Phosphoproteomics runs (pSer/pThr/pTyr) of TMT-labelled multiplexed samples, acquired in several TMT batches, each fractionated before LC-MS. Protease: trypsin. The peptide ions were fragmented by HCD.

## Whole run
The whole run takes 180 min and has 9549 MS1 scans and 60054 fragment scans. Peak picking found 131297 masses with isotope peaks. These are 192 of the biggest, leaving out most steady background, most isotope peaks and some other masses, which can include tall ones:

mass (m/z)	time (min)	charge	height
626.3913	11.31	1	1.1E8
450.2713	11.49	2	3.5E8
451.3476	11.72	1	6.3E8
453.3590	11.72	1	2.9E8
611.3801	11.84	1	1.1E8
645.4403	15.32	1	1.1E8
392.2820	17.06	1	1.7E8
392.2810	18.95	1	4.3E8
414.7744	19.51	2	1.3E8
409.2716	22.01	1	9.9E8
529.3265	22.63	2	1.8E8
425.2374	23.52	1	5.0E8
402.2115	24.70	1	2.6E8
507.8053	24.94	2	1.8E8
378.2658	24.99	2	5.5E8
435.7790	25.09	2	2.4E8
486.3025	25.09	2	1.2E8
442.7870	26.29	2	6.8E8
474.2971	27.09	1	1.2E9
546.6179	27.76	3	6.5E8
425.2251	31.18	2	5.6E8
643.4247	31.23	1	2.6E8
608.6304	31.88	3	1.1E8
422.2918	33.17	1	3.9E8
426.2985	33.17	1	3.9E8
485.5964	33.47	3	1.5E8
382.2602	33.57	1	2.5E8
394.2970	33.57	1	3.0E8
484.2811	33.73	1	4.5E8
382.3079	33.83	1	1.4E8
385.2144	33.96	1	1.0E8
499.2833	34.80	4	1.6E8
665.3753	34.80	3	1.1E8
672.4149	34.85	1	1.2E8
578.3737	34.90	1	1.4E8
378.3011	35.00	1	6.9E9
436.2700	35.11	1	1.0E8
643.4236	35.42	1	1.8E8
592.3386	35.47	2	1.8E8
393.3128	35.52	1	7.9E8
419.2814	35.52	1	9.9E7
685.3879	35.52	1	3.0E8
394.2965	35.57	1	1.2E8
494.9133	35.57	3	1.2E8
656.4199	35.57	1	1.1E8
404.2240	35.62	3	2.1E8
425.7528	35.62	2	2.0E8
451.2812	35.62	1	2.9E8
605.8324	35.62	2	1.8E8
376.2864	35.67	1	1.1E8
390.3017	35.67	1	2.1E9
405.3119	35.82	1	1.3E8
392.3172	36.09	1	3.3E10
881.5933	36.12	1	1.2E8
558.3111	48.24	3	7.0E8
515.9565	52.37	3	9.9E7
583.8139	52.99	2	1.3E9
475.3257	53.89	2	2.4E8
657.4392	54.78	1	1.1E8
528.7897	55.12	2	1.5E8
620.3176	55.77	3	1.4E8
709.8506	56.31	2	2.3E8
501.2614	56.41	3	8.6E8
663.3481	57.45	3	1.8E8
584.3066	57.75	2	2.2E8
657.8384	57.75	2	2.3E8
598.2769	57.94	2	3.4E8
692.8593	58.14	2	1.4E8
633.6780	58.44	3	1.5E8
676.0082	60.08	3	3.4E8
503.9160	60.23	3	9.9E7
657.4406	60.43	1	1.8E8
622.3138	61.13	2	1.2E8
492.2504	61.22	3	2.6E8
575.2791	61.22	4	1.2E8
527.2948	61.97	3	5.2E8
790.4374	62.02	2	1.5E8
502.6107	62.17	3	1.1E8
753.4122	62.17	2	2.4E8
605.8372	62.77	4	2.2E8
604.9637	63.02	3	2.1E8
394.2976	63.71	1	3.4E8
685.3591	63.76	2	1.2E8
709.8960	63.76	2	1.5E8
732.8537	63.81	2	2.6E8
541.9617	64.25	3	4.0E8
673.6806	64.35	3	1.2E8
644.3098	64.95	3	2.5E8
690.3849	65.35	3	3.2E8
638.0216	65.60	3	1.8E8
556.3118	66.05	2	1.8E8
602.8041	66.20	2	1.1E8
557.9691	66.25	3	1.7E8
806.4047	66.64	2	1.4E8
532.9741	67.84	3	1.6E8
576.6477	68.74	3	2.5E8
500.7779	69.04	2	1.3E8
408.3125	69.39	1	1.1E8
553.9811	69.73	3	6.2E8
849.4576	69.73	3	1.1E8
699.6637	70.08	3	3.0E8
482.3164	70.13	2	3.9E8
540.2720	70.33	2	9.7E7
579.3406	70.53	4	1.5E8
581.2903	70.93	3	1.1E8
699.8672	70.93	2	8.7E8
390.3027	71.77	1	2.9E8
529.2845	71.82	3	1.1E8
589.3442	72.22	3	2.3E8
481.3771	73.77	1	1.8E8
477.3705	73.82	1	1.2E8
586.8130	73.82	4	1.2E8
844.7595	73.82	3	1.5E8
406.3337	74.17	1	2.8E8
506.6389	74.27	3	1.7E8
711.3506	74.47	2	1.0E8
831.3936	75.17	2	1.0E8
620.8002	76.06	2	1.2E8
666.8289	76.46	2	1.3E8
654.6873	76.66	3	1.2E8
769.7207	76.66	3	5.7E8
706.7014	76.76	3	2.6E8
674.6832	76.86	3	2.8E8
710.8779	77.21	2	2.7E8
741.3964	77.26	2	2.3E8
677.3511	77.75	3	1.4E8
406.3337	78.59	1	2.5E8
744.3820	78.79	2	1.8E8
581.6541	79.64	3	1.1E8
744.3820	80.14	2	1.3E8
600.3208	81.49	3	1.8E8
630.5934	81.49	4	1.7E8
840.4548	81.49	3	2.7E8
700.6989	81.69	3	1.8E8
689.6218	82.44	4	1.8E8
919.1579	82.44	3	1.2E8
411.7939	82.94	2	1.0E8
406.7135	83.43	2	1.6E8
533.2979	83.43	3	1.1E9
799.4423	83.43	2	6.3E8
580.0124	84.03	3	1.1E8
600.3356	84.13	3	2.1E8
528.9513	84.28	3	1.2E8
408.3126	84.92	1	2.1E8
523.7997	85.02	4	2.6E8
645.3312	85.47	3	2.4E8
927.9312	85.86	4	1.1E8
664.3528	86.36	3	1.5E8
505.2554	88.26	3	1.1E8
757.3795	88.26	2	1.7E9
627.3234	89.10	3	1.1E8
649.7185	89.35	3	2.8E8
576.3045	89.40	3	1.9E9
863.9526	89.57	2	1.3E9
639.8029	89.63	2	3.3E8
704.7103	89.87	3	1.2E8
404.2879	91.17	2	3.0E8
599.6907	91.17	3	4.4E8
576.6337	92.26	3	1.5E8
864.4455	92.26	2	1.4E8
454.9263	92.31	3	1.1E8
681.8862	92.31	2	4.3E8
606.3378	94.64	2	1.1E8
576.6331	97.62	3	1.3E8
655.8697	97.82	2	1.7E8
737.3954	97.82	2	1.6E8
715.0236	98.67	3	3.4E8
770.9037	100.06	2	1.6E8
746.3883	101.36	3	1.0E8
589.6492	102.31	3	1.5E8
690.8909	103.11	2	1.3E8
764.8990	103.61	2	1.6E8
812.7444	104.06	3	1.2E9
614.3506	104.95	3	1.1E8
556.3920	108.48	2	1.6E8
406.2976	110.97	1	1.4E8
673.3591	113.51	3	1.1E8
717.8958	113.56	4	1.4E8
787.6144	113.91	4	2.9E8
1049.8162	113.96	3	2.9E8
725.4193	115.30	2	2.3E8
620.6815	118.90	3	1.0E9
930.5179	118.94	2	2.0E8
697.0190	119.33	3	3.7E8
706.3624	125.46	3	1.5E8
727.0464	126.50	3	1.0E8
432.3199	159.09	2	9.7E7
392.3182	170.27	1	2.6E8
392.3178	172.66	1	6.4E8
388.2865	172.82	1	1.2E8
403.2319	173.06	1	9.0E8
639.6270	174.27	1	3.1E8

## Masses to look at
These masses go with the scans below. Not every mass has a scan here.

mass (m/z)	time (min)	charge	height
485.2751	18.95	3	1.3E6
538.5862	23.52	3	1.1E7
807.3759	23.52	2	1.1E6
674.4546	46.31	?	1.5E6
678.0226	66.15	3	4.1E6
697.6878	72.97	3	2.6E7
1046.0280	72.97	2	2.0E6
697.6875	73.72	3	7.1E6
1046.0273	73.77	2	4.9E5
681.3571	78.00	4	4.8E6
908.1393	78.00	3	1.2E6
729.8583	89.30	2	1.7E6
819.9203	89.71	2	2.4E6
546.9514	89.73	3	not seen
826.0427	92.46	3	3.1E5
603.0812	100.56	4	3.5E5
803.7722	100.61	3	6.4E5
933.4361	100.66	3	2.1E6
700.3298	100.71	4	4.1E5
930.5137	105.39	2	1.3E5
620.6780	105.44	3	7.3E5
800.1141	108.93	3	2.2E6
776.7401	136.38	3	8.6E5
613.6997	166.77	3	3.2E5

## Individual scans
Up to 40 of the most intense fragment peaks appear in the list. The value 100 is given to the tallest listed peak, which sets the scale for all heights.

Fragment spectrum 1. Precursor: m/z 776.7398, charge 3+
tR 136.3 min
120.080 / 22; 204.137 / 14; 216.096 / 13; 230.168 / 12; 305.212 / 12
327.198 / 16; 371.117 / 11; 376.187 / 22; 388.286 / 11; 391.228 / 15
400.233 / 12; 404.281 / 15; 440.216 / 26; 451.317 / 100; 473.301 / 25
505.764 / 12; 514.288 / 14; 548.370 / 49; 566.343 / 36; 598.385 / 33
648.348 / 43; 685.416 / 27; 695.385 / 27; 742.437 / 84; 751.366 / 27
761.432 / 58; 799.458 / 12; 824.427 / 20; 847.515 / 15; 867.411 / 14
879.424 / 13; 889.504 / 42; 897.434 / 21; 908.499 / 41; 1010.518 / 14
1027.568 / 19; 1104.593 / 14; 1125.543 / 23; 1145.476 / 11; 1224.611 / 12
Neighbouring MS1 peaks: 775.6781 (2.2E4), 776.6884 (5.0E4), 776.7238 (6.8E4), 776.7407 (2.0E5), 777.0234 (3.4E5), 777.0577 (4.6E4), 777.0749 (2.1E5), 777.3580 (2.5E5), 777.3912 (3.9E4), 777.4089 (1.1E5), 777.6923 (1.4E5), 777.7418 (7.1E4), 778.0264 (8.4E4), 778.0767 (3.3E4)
Candidate: [TMTpro]-VS[Phospho]PTQIDVSQFGSFK[TMTpro]
Confidence in the match: 99%
Also possible: none
Peak assignments: 451.317 is y1, 742.437 is y4, 889.504 is y5, 598.385 is y2, 751.366 is b4-H2O, 685.416 is y3, 473.301 is b2-H3PO4, 1125.543 is b7, 120.080 is imm. F, 897.434 is b5, 1027.568 is b7-H3PO4, 404.281 is b1, 1010.518 is b6, 1104.593 is y7, 879.424 is b5-H2O, 216.096 is internal SQ, 1224.611 is b8, 799.458 is b5-H3PO4, 305.212 is intact tag

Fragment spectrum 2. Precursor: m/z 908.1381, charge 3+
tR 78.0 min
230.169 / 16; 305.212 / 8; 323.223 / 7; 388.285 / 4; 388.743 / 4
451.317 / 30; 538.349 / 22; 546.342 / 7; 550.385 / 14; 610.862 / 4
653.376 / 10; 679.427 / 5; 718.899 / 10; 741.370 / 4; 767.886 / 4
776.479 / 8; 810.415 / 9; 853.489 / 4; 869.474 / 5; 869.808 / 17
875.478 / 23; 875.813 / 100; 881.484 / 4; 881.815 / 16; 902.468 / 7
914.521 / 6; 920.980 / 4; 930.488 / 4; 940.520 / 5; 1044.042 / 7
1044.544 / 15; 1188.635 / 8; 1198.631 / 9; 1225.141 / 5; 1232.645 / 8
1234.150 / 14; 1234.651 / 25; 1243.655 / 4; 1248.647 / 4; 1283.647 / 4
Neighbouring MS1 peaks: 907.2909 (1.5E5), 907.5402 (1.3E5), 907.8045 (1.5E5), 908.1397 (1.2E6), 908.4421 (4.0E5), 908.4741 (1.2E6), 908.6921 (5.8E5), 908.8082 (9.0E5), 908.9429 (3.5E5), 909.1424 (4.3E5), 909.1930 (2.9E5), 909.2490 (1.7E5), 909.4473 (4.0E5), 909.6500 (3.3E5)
Candidate: [TMTpro]-ERK[TMTpro]S[Phospho]ETDTFSSIDSK[TMTpro]
Confidence in the match: 95%
Also possible: none
Peak assignments: 451.317 is y1, 875.478 is p-H3PO4^3, 538.349 is y2, 1044.544 is b13-H3PO4^2 isotope, 718.899 is b7-H3PO4^2, 653.376 is y3, 1188.635 is y8, 305.212 is intact tag, 902.468 is p-NH3^3, 546.342 is b4-H3PO4^2, 1044.042 is b13-H3PO4^2, 940.520 is y6, 767.886 is b7^2, 610.862 is b5-H3PO4^2, 853.489 is y5

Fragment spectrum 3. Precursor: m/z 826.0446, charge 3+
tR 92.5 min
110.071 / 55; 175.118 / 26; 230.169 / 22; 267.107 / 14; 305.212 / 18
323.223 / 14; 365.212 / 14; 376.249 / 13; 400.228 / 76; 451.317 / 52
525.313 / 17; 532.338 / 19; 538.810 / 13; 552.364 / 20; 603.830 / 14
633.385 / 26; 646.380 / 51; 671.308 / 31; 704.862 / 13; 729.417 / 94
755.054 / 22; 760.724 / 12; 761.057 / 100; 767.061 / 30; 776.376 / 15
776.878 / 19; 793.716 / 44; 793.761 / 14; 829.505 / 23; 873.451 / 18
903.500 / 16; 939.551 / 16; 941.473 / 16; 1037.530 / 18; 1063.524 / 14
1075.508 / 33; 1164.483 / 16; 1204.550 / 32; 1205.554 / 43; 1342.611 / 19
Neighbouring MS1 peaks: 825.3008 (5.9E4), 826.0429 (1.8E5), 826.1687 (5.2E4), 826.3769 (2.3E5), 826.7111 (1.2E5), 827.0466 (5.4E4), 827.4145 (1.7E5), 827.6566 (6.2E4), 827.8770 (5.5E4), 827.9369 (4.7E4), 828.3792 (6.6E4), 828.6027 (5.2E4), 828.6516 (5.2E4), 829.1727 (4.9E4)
Candidate: [TMTpro]-GGLNT[Phospho]PLHESDFSGVT[Phospho]PQR
Confidence in the match: 30%
Also possible: [TMTpro]-GGLNT[Phospho]PLHESDFS[Phospho]GVTPQR [25%]
Localization is not certain.
Peak assignments, assuming the first: 729.417 is b5-H3PO4, 400.228 is y3, 110.071 is imm. H, 646.380 is b4, 1205.554 is y11-H3PO4 isotope, 1075.508 is y10-H3PO4, 1204.550 is y11-H3PO4, 671.308 is y12-H3PO4^2, 175.118 is y1, 532.338 is b3, 776.878 is y14-H3PO4^2 isotope, 305.212 is intact tag, 1037.530 is b7, 873.451 is y8-H3PO4, 939.551 is b7-H3PO4, 776.376 is y14-H3PO4^2, 267.107 is internal HE, 538.810 is b8-H3PO4^2

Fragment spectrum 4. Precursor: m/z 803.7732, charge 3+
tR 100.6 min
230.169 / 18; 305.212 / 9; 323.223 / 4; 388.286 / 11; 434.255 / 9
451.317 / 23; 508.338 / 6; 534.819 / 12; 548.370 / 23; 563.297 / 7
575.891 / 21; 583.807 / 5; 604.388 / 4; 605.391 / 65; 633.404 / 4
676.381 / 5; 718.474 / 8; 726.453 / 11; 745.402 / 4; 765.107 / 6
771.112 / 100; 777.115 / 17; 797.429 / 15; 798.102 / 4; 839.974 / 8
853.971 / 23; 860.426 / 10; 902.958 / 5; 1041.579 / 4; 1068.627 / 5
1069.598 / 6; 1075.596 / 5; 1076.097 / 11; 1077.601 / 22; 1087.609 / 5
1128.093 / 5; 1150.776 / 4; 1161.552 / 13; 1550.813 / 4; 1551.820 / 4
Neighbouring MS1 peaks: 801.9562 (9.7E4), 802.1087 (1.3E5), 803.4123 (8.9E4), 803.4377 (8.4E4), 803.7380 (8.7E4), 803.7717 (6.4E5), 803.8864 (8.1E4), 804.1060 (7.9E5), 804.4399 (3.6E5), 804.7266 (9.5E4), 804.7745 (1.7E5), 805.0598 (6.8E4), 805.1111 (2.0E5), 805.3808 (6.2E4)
Candidate: [TMTpro]-EELS[Phospho]DSVDK[TMTpro]LPGK[TMTpro]
Confidence in the match: 95%
Also possible: none
Peak assignments: 771.112 is p-H3PO4^3, 605.391 is y3, 853.971 is b10-H3PO4^2, 451.317 is y1, 575.891 is y5^2, 797.429 is b9-H3PO4^2, 1161.552 is b8-H3PO4, 726.453 is y8^2, 860.426 is b5-H3PO4, 305.212 is intact tag, 434.255 is b1, 718.474 is y4, 563.297 is b2, 508.338 is y2, 676.381 is b3, 902.958 is b10^2, 633.404 is y6^2, 798.102 is p-NH3^3, 745.402 is b4-H3PO4, 1150.776 is y5

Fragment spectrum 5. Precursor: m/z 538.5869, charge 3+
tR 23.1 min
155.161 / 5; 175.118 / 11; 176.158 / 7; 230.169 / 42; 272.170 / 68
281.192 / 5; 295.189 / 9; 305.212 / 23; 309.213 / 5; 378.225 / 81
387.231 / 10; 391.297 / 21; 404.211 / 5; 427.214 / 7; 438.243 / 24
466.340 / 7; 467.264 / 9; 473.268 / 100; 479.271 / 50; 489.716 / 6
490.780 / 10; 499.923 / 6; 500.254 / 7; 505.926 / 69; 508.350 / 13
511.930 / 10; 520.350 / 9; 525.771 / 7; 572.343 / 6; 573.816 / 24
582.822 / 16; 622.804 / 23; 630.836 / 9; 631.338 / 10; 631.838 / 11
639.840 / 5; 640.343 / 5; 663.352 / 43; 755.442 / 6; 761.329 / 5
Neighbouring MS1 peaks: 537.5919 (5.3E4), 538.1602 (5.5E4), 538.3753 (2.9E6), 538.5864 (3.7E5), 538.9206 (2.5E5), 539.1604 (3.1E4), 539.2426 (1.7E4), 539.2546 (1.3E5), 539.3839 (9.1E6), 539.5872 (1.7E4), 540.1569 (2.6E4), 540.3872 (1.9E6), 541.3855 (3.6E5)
Candidate: [TMTpro]-RQPS[Phospho]PQPS[Phospho]PR
Confidence in the match: 99%
Also possible: none
Peak assignments: 378.225 is b4-H3PO4^2, 505.926 is p-H3PO4^3, 272.170 is y2, 663.352 is y6-H3PO4, 438.243 is y4-H3PO4, 622.804 is b8-H3PO4^2, 305.212 is intact tag, 175.118 is y1, 490.780 is b6-H3PO4^2, 295.189 is b2^2, 427.214 is b4^2, 572.343 is b2-NH3, 755.442 is b4-H3PO4, 761.329 is y6

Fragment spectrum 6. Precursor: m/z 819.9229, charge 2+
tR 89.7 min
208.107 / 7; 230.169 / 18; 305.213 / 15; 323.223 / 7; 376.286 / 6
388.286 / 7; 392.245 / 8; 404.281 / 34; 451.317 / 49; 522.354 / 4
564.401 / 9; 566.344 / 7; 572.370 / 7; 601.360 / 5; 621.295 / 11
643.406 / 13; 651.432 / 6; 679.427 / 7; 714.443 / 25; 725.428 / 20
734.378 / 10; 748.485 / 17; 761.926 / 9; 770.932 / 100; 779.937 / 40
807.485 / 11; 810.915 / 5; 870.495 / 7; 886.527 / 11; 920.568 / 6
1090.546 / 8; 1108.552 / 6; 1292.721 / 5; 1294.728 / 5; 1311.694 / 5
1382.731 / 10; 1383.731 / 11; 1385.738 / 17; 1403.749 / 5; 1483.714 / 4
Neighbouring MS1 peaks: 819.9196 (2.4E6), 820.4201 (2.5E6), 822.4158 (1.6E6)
Candidate: [TMTpro]-SC[Carbamidomethyl]S[Phospho]LGALDK[TMTpro]
Confidence in the match: 95%
Also possible: none
Peak assignments: 770.932 is p-H3PO4^2, 451.317 is y1, 305.213 is intact tag, 807.485 is y5, 621.295 is b3-H3PO4, 734.378 is b4-H3PO4, 392.245 is b1, 1090.546 is b8-H3PO4, 566.344 is y2, 679.427 is y3, 920.568 is y6, 810.915 is p-H2O^2

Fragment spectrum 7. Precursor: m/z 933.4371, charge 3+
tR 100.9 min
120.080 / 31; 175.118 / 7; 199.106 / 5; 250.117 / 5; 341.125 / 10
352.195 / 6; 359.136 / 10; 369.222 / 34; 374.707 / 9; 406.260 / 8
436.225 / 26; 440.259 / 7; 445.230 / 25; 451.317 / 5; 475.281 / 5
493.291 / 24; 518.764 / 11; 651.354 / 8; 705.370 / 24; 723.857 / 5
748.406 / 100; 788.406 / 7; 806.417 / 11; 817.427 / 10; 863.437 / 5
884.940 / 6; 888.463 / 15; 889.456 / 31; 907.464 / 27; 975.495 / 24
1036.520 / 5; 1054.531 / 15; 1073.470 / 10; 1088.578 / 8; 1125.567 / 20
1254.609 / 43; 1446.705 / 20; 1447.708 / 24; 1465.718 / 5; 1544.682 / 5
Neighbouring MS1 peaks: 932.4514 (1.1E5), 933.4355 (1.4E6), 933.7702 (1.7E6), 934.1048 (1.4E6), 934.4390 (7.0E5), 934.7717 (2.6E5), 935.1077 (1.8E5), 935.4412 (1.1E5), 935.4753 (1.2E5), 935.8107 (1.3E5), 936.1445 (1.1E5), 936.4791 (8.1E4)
Candidate: [TMTpro]-TSPDTTFAEPTC[Carbamidomethyl]LSAS[Phospho]PPNAPPR
Confidence in the match: 99%
Also possible: none
Peak assignments: 748.406 is y7, 1254.609 is b9, 369.222 is y3, 120.080 is imm. F, 889.456 is b6-H2O, 907.464 is b6, 493.291 is b2, 975.495 is y10-H3PO4, 705.370 is b4, 1447.708 is y14-H3PO4 isotope, 1125.567 is b8, 1446.705 is y14-H3PO4, 888.463 is y9-H3PO4, 1054.531 is b7, 806.417 is b5, 1073.470 is y10, 817.427 is y8-H3PO4, 359.136 is internal PTC[Carbamidomethyl], 341.125 is internal PTC[Carbamidomethyl]-H2O, 374.707 is y7^2, 651.354 is y6, 406.260 is b1, 1088.578 is y11-H3PO4, 440.259 is y4, 175.118 is y1, 788.406 is b5-H2O, 352.195 is y3-NH3, 1544.682 is y14, 475.281 is b2-H2O, 1036.520 is b7-H2O, 723.857 is y14-H3PO4^2, 199.106 is internal PT

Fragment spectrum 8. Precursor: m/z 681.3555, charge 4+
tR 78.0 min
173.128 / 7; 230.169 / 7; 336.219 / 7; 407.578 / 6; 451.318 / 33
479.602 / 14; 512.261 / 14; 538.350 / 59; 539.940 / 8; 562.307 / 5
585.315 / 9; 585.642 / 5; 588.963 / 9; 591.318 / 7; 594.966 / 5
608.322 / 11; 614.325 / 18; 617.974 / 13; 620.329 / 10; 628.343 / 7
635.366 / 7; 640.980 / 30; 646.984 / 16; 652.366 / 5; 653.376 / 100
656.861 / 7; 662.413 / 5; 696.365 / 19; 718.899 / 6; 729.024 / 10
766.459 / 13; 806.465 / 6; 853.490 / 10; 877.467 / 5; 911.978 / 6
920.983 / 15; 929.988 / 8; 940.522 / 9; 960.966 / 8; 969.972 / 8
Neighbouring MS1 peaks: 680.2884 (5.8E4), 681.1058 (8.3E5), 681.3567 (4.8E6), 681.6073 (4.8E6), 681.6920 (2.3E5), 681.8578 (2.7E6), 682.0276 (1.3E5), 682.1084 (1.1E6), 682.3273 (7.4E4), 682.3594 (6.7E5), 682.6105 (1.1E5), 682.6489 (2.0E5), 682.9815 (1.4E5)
Same neutral mass as scan 2, in a different charge state and at about the same time. The peaks in common include scan 2's y1, y2, y3, y5 and y6.
Candidate: [TMTpro]-ERK[TMTpro]S[Phospho]ETDTFSSIDSK[TMTpro]
Confidence in the match: 50%
Also possible: [TMTpro]-ERK[TMTpro]SET[Phospho]DTFSSIDSK[TMTpro] [35%]
Localization is not certain.
Peak assignments, assuming the first: 653.376 is y3, 538.350 is y2, 451.318 is y1, 512.261 is b7^3, 766.459 is y4, 729.024 is b13^3, 853.490 is y5, 940.522 is y6, 929.988 is b11-H3PO4^2, 969.972 is b11-H2O^2, 656.861 is p-H3PO4^4, 635.366 is y3-H2O, 718.899 is b7-H3PO4^2, 594.966 is b9^3

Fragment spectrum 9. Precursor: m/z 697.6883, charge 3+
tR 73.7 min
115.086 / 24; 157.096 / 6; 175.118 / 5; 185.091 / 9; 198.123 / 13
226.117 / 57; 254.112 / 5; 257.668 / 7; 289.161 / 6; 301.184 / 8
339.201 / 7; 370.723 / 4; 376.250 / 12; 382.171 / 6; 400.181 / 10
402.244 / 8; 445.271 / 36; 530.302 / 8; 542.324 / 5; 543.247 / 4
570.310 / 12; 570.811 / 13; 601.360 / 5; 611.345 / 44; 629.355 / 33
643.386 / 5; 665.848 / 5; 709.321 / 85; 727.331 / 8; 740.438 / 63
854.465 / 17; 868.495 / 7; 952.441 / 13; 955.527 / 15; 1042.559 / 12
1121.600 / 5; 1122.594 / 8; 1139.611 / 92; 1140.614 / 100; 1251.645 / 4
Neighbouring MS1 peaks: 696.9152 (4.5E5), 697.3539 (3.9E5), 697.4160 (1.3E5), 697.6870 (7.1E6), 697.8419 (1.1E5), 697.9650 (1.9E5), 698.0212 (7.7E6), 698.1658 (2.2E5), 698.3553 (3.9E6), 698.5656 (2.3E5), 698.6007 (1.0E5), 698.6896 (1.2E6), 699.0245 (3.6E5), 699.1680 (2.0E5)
Candidate: [TMTpro]-AS[Phospho]PSPQPSSQPLQINR
Confidence in the match: 99%
Also possible: none
Peak assignments: 1140.614 is y10 isotope, 1139.611 is y10, 709.321 is b4-H2O, 740.438 is y6, 226.117 is internal PQ, 445.271 is b2-H3PO4, 629.355 is b4-H3PO4, 854.465 is b6-H3PO4, 955.527 is y8, 570.811 is y10^2 isotope, 952.441 is b6, 198.123 is internal PQ-CO, 570.310 is y10^2, 1042.559 is y9, 376.250 is b1, 400.181 is internal QPSS, 185.091 is internal PS, 727.331 is b4, 1122.594 is y10-NH3, 530.302 is y4, 402.244 is y3, 339.201 is internal QPL, 868.495 is y7, 157.096 is internal PS-CO, 289.161 is y2, 1121.600 is y10-H2O, 643.386 is y5, 175.118 is y1, 542.324 is b3-H3PO4, 543.247 is b2, 370.723 is y6^2

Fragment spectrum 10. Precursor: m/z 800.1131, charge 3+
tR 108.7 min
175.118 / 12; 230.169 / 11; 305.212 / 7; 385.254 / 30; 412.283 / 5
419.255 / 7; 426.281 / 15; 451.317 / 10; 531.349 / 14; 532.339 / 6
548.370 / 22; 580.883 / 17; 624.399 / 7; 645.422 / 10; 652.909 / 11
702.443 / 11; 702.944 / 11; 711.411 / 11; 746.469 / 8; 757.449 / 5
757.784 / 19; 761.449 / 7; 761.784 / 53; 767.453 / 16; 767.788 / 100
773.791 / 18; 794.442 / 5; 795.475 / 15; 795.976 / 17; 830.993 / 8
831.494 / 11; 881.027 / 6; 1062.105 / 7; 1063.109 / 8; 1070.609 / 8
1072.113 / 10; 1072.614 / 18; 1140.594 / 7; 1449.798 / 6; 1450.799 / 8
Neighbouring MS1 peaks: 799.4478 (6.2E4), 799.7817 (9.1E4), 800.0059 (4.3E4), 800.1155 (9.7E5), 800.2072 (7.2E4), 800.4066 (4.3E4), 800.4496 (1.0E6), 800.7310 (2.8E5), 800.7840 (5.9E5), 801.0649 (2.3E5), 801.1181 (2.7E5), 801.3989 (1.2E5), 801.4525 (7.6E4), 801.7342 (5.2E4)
Candidate: [TMTpro]-NK[TMTpro]PLVSGVADAVSS[Phospho]PLR
Confidence in the match: 85%
Also possible: [TMTpro]-NK[TMTpro]PLVSGVADAVS[Phospho]SPLR [15%]
Localization is not certain.
Peak assignments, assuming the first: 385.254 is y3, 795.976 is b10^2 isotope, 580.883 is b5^2, 767.453 is p-H3PO4^3, 426.281 is b2^2, 795.475 is b10^2, 531.349 is b4^2, 175.118 is y1, 831.494 is b11^2 isotope, 711.411 is y7-H3PO4, 702.944 is b8^2 isotope, 702.443 is b8^2, 652.909 is b7^2, 1450.799 is y15-H3PO4 isotope, 830.993 is b11^2, 1140.594 is y12-H3PO4, 419.255 is b1, 305.212 is intact tag, 624.399 is b6^2, 1449.798 is y15-H3PO4, 794.442 is p-NH3^3

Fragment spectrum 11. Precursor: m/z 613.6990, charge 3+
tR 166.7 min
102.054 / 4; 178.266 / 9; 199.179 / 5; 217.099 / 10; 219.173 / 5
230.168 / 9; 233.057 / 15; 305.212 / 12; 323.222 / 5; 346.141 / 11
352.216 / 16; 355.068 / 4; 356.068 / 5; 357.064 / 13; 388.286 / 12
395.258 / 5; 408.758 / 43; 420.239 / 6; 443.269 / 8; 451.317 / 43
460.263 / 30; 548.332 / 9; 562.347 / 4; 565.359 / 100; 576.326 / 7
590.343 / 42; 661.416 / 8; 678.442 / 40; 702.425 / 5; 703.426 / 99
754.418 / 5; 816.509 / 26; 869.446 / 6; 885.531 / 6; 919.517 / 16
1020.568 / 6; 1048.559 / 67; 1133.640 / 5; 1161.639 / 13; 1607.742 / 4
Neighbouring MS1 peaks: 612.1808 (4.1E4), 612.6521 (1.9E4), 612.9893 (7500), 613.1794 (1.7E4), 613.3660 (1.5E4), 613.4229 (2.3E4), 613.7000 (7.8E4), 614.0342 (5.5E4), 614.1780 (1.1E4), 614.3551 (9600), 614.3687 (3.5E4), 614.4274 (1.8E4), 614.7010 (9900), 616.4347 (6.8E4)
Candidate: [TMTpro]-DGIILCELINK[TMTpro]
Confidence in the match: 99%
Also possible: none
Peak assignments: 565.359 is y2, 703.426 is b4, 1048.559 is b7, 451.317 is y1, 590.343 is b3, 678.442 is y3, 816.509 is b5, 919.517 is b6, 233.057 is internal CE, 1161.639 is b8, 305.212 is intact tag, 346.141 is internal LCE, 217.099 is internal LC, 548.332 is y2-NH3, 443.269 is internal IILC, 661.416 is y3-NH3, 420.239 is b1, 1020.568 is a7, 1133.640 is a8, 562.347 is a3, 102.054 is imm. E

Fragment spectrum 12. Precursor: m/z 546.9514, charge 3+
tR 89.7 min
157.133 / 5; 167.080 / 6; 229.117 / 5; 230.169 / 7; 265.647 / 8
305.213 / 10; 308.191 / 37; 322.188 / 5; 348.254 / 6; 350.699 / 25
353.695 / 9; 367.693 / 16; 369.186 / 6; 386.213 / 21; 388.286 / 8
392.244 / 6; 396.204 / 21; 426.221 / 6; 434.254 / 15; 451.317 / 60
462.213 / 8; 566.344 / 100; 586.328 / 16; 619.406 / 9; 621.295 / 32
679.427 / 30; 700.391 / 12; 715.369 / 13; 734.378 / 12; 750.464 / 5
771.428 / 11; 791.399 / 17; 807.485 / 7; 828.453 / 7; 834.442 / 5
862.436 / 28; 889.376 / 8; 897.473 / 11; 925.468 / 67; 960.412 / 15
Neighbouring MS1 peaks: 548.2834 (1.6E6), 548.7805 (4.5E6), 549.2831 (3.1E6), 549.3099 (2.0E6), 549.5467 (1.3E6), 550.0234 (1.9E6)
Same neutral mass as scan 6, in a different charge state and at about the same time. Recurring here: that scan's b1, y1, y2, y3 and y5.
Candidate: [TMTpro]-SC[Carbamidomethyl]S[Phospho]LGALDK[TMTpro]
Confidence in the match: 95%
Also possible: none
Peak assignments: 566.344 is y2, 451.317 is y1, 621.295 is b3-H3PO4, 679.427 is y3, 862.436 is b6-H3PO4, 791.399 is b5-H3PO4, 960.412 is b6, 734.378 is b4-H3PO4, 305.213 is intact tag, 889.376 is b5, 807.485 is y5, 392.244 is b1, 750.464 is y4, 229.117 is internal LD

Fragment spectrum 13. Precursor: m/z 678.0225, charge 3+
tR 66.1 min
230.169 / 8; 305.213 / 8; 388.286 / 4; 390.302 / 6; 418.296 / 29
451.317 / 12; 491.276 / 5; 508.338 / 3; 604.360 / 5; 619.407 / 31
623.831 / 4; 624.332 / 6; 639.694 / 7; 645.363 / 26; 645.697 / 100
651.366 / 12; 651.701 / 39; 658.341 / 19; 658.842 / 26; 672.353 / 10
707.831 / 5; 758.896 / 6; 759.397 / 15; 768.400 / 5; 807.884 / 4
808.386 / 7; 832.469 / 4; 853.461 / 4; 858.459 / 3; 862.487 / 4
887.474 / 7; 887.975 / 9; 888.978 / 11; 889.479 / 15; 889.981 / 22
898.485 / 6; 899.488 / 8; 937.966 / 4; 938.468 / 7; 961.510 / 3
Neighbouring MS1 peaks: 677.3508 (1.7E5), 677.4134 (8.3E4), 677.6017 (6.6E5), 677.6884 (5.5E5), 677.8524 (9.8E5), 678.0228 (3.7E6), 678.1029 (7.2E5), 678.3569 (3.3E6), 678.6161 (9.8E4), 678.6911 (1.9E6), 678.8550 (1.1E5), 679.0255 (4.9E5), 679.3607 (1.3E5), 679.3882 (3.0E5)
Candidate: [TMTpro]-LPTSEEERS[Phospho]PAK[TMTpro]
Confidence in the match: 99%
Also possible: none
Peak assignments: 619.407 is y3, 418.296 is b1, 658.842 is b9-H3PO4^2 isotope, 645.363 is p-H3PO4^3, 658.341 is b9-H3PO4^2, 451.317 is y1, 672.353 is p-NH3^3, 305.213 is intact tag, 808.386 is y11^2 isotope, 758.896 is y11-H3PO4^2, 390.302 is a1, 624.332 is b8^2 isotope, 768.400 is y4-H2O, 623.831 is b8^2, 807.884 is y11^2, 832.469 is b5, 961.510 is b6

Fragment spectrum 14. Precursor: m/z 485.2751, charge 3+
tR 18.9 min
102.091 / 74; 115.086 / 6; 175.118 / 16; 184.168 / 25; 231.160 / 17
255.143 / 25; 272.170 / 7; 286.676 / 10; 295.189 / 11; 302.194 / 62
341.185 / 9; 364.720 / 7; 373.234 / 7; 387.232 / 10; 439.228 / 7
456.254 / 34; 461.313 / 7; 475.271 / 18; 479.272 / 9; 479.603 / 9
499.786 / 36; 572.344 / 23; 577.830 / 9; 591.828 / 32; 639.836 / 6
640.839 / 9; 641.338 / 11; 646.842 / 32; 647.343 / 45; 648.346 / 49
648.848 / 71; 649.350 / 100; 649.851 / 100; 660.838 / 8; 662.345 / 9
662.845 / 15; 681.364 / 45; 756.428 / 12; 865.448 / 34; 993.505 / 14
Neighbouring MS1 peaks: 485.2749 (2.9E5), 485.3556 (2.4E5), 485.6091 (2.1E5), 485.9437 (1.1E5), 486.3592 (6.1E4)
Relative to scan 5, this peptide measures about 159.94 Da lighter. The peaks in common include scan 5's b2^2, y1 and y2.
Candidate: [TMTpro]-RQPSPQPSPR
Confidence in the match: 99%
Also possible: none
Peak assignments: 681.364 is y6, 499.786 is b6^2, 865.448 is y8, 456.254 is y4, 591.828 is b8^2, 255.143 is y2-NH3, 572.344 is b2-NH3, 231.160 is b1^2, 175.118 is y1, 993.505 is y9, 756.428 is b4-NH3, 295.189 is b2^2, 286.676 is b2-NH3^2, 387.232 is b4^2, 479.603 is p-NH3^3, 479.272 is p-H2O^3, 341.185 is y6^2, 461.313 is b1, 272.170 is y2, 439.228 is y4-NH3

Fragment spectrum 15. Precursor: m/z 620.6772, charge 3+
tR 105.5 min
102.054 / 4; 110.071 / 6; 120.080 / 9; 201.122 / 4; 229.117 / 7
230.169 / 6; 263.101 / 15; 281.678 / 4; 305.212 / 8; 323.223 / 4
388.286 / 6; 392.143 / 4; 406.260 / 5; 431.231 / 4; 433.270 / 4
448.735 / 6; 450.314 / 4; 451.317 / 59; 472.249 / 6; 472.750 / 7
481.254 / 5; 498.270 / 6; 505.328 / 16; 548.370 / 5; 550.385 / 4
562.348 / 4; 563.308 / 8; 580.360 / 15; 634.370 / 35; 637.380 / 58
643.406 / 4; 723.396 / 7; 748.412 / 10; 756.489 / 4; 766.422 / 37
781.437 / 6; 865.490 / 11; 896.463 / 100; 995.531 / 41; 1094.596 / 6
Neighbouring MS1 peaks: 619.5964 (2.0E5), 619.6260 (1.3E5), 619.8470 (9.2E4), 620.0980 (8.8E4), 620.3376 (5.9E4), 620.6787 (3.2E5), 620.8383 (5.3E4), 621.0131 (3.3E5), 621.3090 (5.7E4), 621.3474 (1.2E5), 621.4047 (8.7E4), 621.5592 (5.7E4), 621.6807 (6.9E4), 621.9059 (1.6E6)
Candidate: [TMTpro]-TVEFDVVEGEK[TMTpro]
Confidence in the match: 99%
Also possible: none
Peak assignments: 896.463 is b5, 451.317 is y1, 637.380 is y3, 995.531 is b6, 766.422 is y4, 634.370 is b3, 505.328 is b2, 263.101 is internal FD, 580.360 is y2, 865.490 is y5, 748.412 is y4-H2O, 120.080 is imm. F, 305.212 is intact tag, 229.117 is internal VE, 1094.596 is b7, 781.437 is b4, 406.260 is b1, 281.678 is y2-H2O^2, 102.054 is imm. E, 201.122 is internal VE-CO, 392.143 is internal EFD, 562.348 is y2-H2O

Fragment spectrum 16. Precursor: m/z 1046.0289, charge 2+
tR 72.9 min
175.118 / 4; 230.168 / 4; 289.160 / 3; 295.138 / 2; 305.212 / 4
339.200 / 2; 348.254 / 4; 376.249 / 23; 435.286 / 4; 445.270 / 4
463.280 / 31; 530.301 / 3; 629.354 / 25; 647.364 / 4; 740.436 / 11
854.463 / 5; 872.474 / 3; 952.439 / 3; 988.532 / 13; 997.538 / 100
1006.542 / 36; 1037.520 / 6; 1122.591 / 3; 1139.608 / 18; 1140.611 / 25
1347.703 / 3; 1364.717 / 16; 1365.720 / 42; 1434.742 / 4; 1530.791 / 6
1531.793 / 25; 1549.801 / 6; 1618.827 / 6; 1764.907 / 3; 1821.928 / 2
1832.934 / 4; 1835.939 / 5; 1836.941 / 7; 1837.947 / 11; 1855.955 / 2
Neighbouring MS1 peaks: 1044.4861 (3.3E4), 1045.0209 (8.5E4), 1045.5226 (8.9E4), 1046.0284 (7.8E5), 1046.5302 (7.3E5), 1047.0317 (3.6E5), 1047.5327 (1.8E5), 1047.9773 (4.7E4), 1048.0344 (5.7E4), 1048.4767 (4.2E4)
Same neutral mass as scan 9, in a different charge state. A modification may sit on another residue here, which would move the fragments between the two sites. Recurring here: that scan's b1, b6, y1, y2, y4, y6 and y10.
Candidate: [TMTpro]-ASPS[Phospho]PQPSSQPLQINR
Confidence in the match: 98%
Also possible: none
Peak assignments: 463.280 is b2, 629.354 is b4-H3PO4, 1140.611 is y10 isotope, 376.249 is b1, 1139.608 is y10, 1364.717 is y12, 740.436 is y6, 1530.791 is y14-H3PO4, 854.463 is b6-H3PO4, 348.254 is a1, 435.286 is a2, 305.212 is intact tag, 175.118 is y1, 445.270 is b2-H2O, 1347.703 is y12-NH3, 1122.591 is y10-NH3, 289.160 is y2, 530.301 is y4, 952.439 is b6, 339.200 is internal QPL

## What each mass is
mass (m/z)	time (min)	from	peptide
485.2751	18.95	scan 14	[TMTpro]-RQPSPQPSPR
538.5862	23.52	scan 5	[TMTpro]-RQPS[Phospho]PQPS[Phospho]PR
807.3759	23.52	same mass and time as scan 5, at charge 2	[TMTpro]-RQPS[Phospho]PQPS[Phospho]PR
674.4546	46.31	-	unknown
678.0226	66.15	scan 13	[TMTpro]-LPTSEEERS[Phospho]PAK[TMTpro]
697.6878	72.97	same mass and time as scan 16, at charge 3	[TMTpro]-ASPS[Phospho]PQPSSQPLQINR
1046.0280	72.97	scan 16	[TMTpro]-ASPS[Phospho]PQPSSQPLQINR
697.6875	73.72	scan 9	[TMTpro]-AS[Phospho]PSPQPSSQPLQINR
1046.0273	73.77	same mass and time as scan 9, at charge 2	[TMTpro]-AS[Phospho]PSPQPSSQPLQINR
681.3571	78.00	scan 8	[TMTpro]-ERK[TMTpro]S[Phospho]ETDTFSSIDSK[TMTpro] (site uncertain)
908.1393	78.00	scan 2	[TMTpro]-ERK[TMTpro]S[Phospho]ETDTFSSIDSK[TMTpro]
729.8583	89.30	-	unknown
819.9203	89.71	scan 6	[TMTpro]-SC[Carbamidomethyl]S[Phospho]LGALDK[TMTpro]
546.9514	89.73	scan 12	[TMTpro]-SC[Carbamidomethyl]S[Phospho]LGALDK[TMTpro]
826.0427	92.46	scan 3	[TMTpro]-GGLNT[Phospho]PLHESDFSGVT[Phospho]PQR (only a guess)
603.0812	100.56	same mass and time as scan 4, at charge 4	[TMTpro]-EELS[Phospho]DSVDK[TMTpro]LPGK[TMTpro]
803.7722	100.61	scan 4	[TMTpro]-EELS[Phospho]DSVDK[TMTpro]LPGK[TMTpro]
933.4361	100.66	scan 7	[TMTpro]-TSPDTTFAEPTC[Carbamidomethyl]LSAS[Phospho]PPNAPPR
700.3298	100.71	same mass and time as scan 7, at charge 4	[TMTpro]-TSPDTTFAEPTC[Carbamidomethyl]LSAS[Phospho]PPNAPPR
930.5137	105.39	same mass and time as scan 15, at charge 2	[TMTpro]-TVEFDVVEGEK[TMTpro]
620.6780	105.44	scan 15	[TMTpro]-TVEFDVVEGEK[TMTpro]
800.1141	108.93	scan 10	[TMTpro]-NK[TMTpro]PLVSGVADAVSS[Phospho]PLR (site uncertain)
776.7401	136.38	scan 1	[TMTpro]-VS[Phospho]PTQIDVSQFGSFK[TMTpro]
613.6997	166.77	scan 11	[TMTpro]-DGIILCELINK[TMTpro]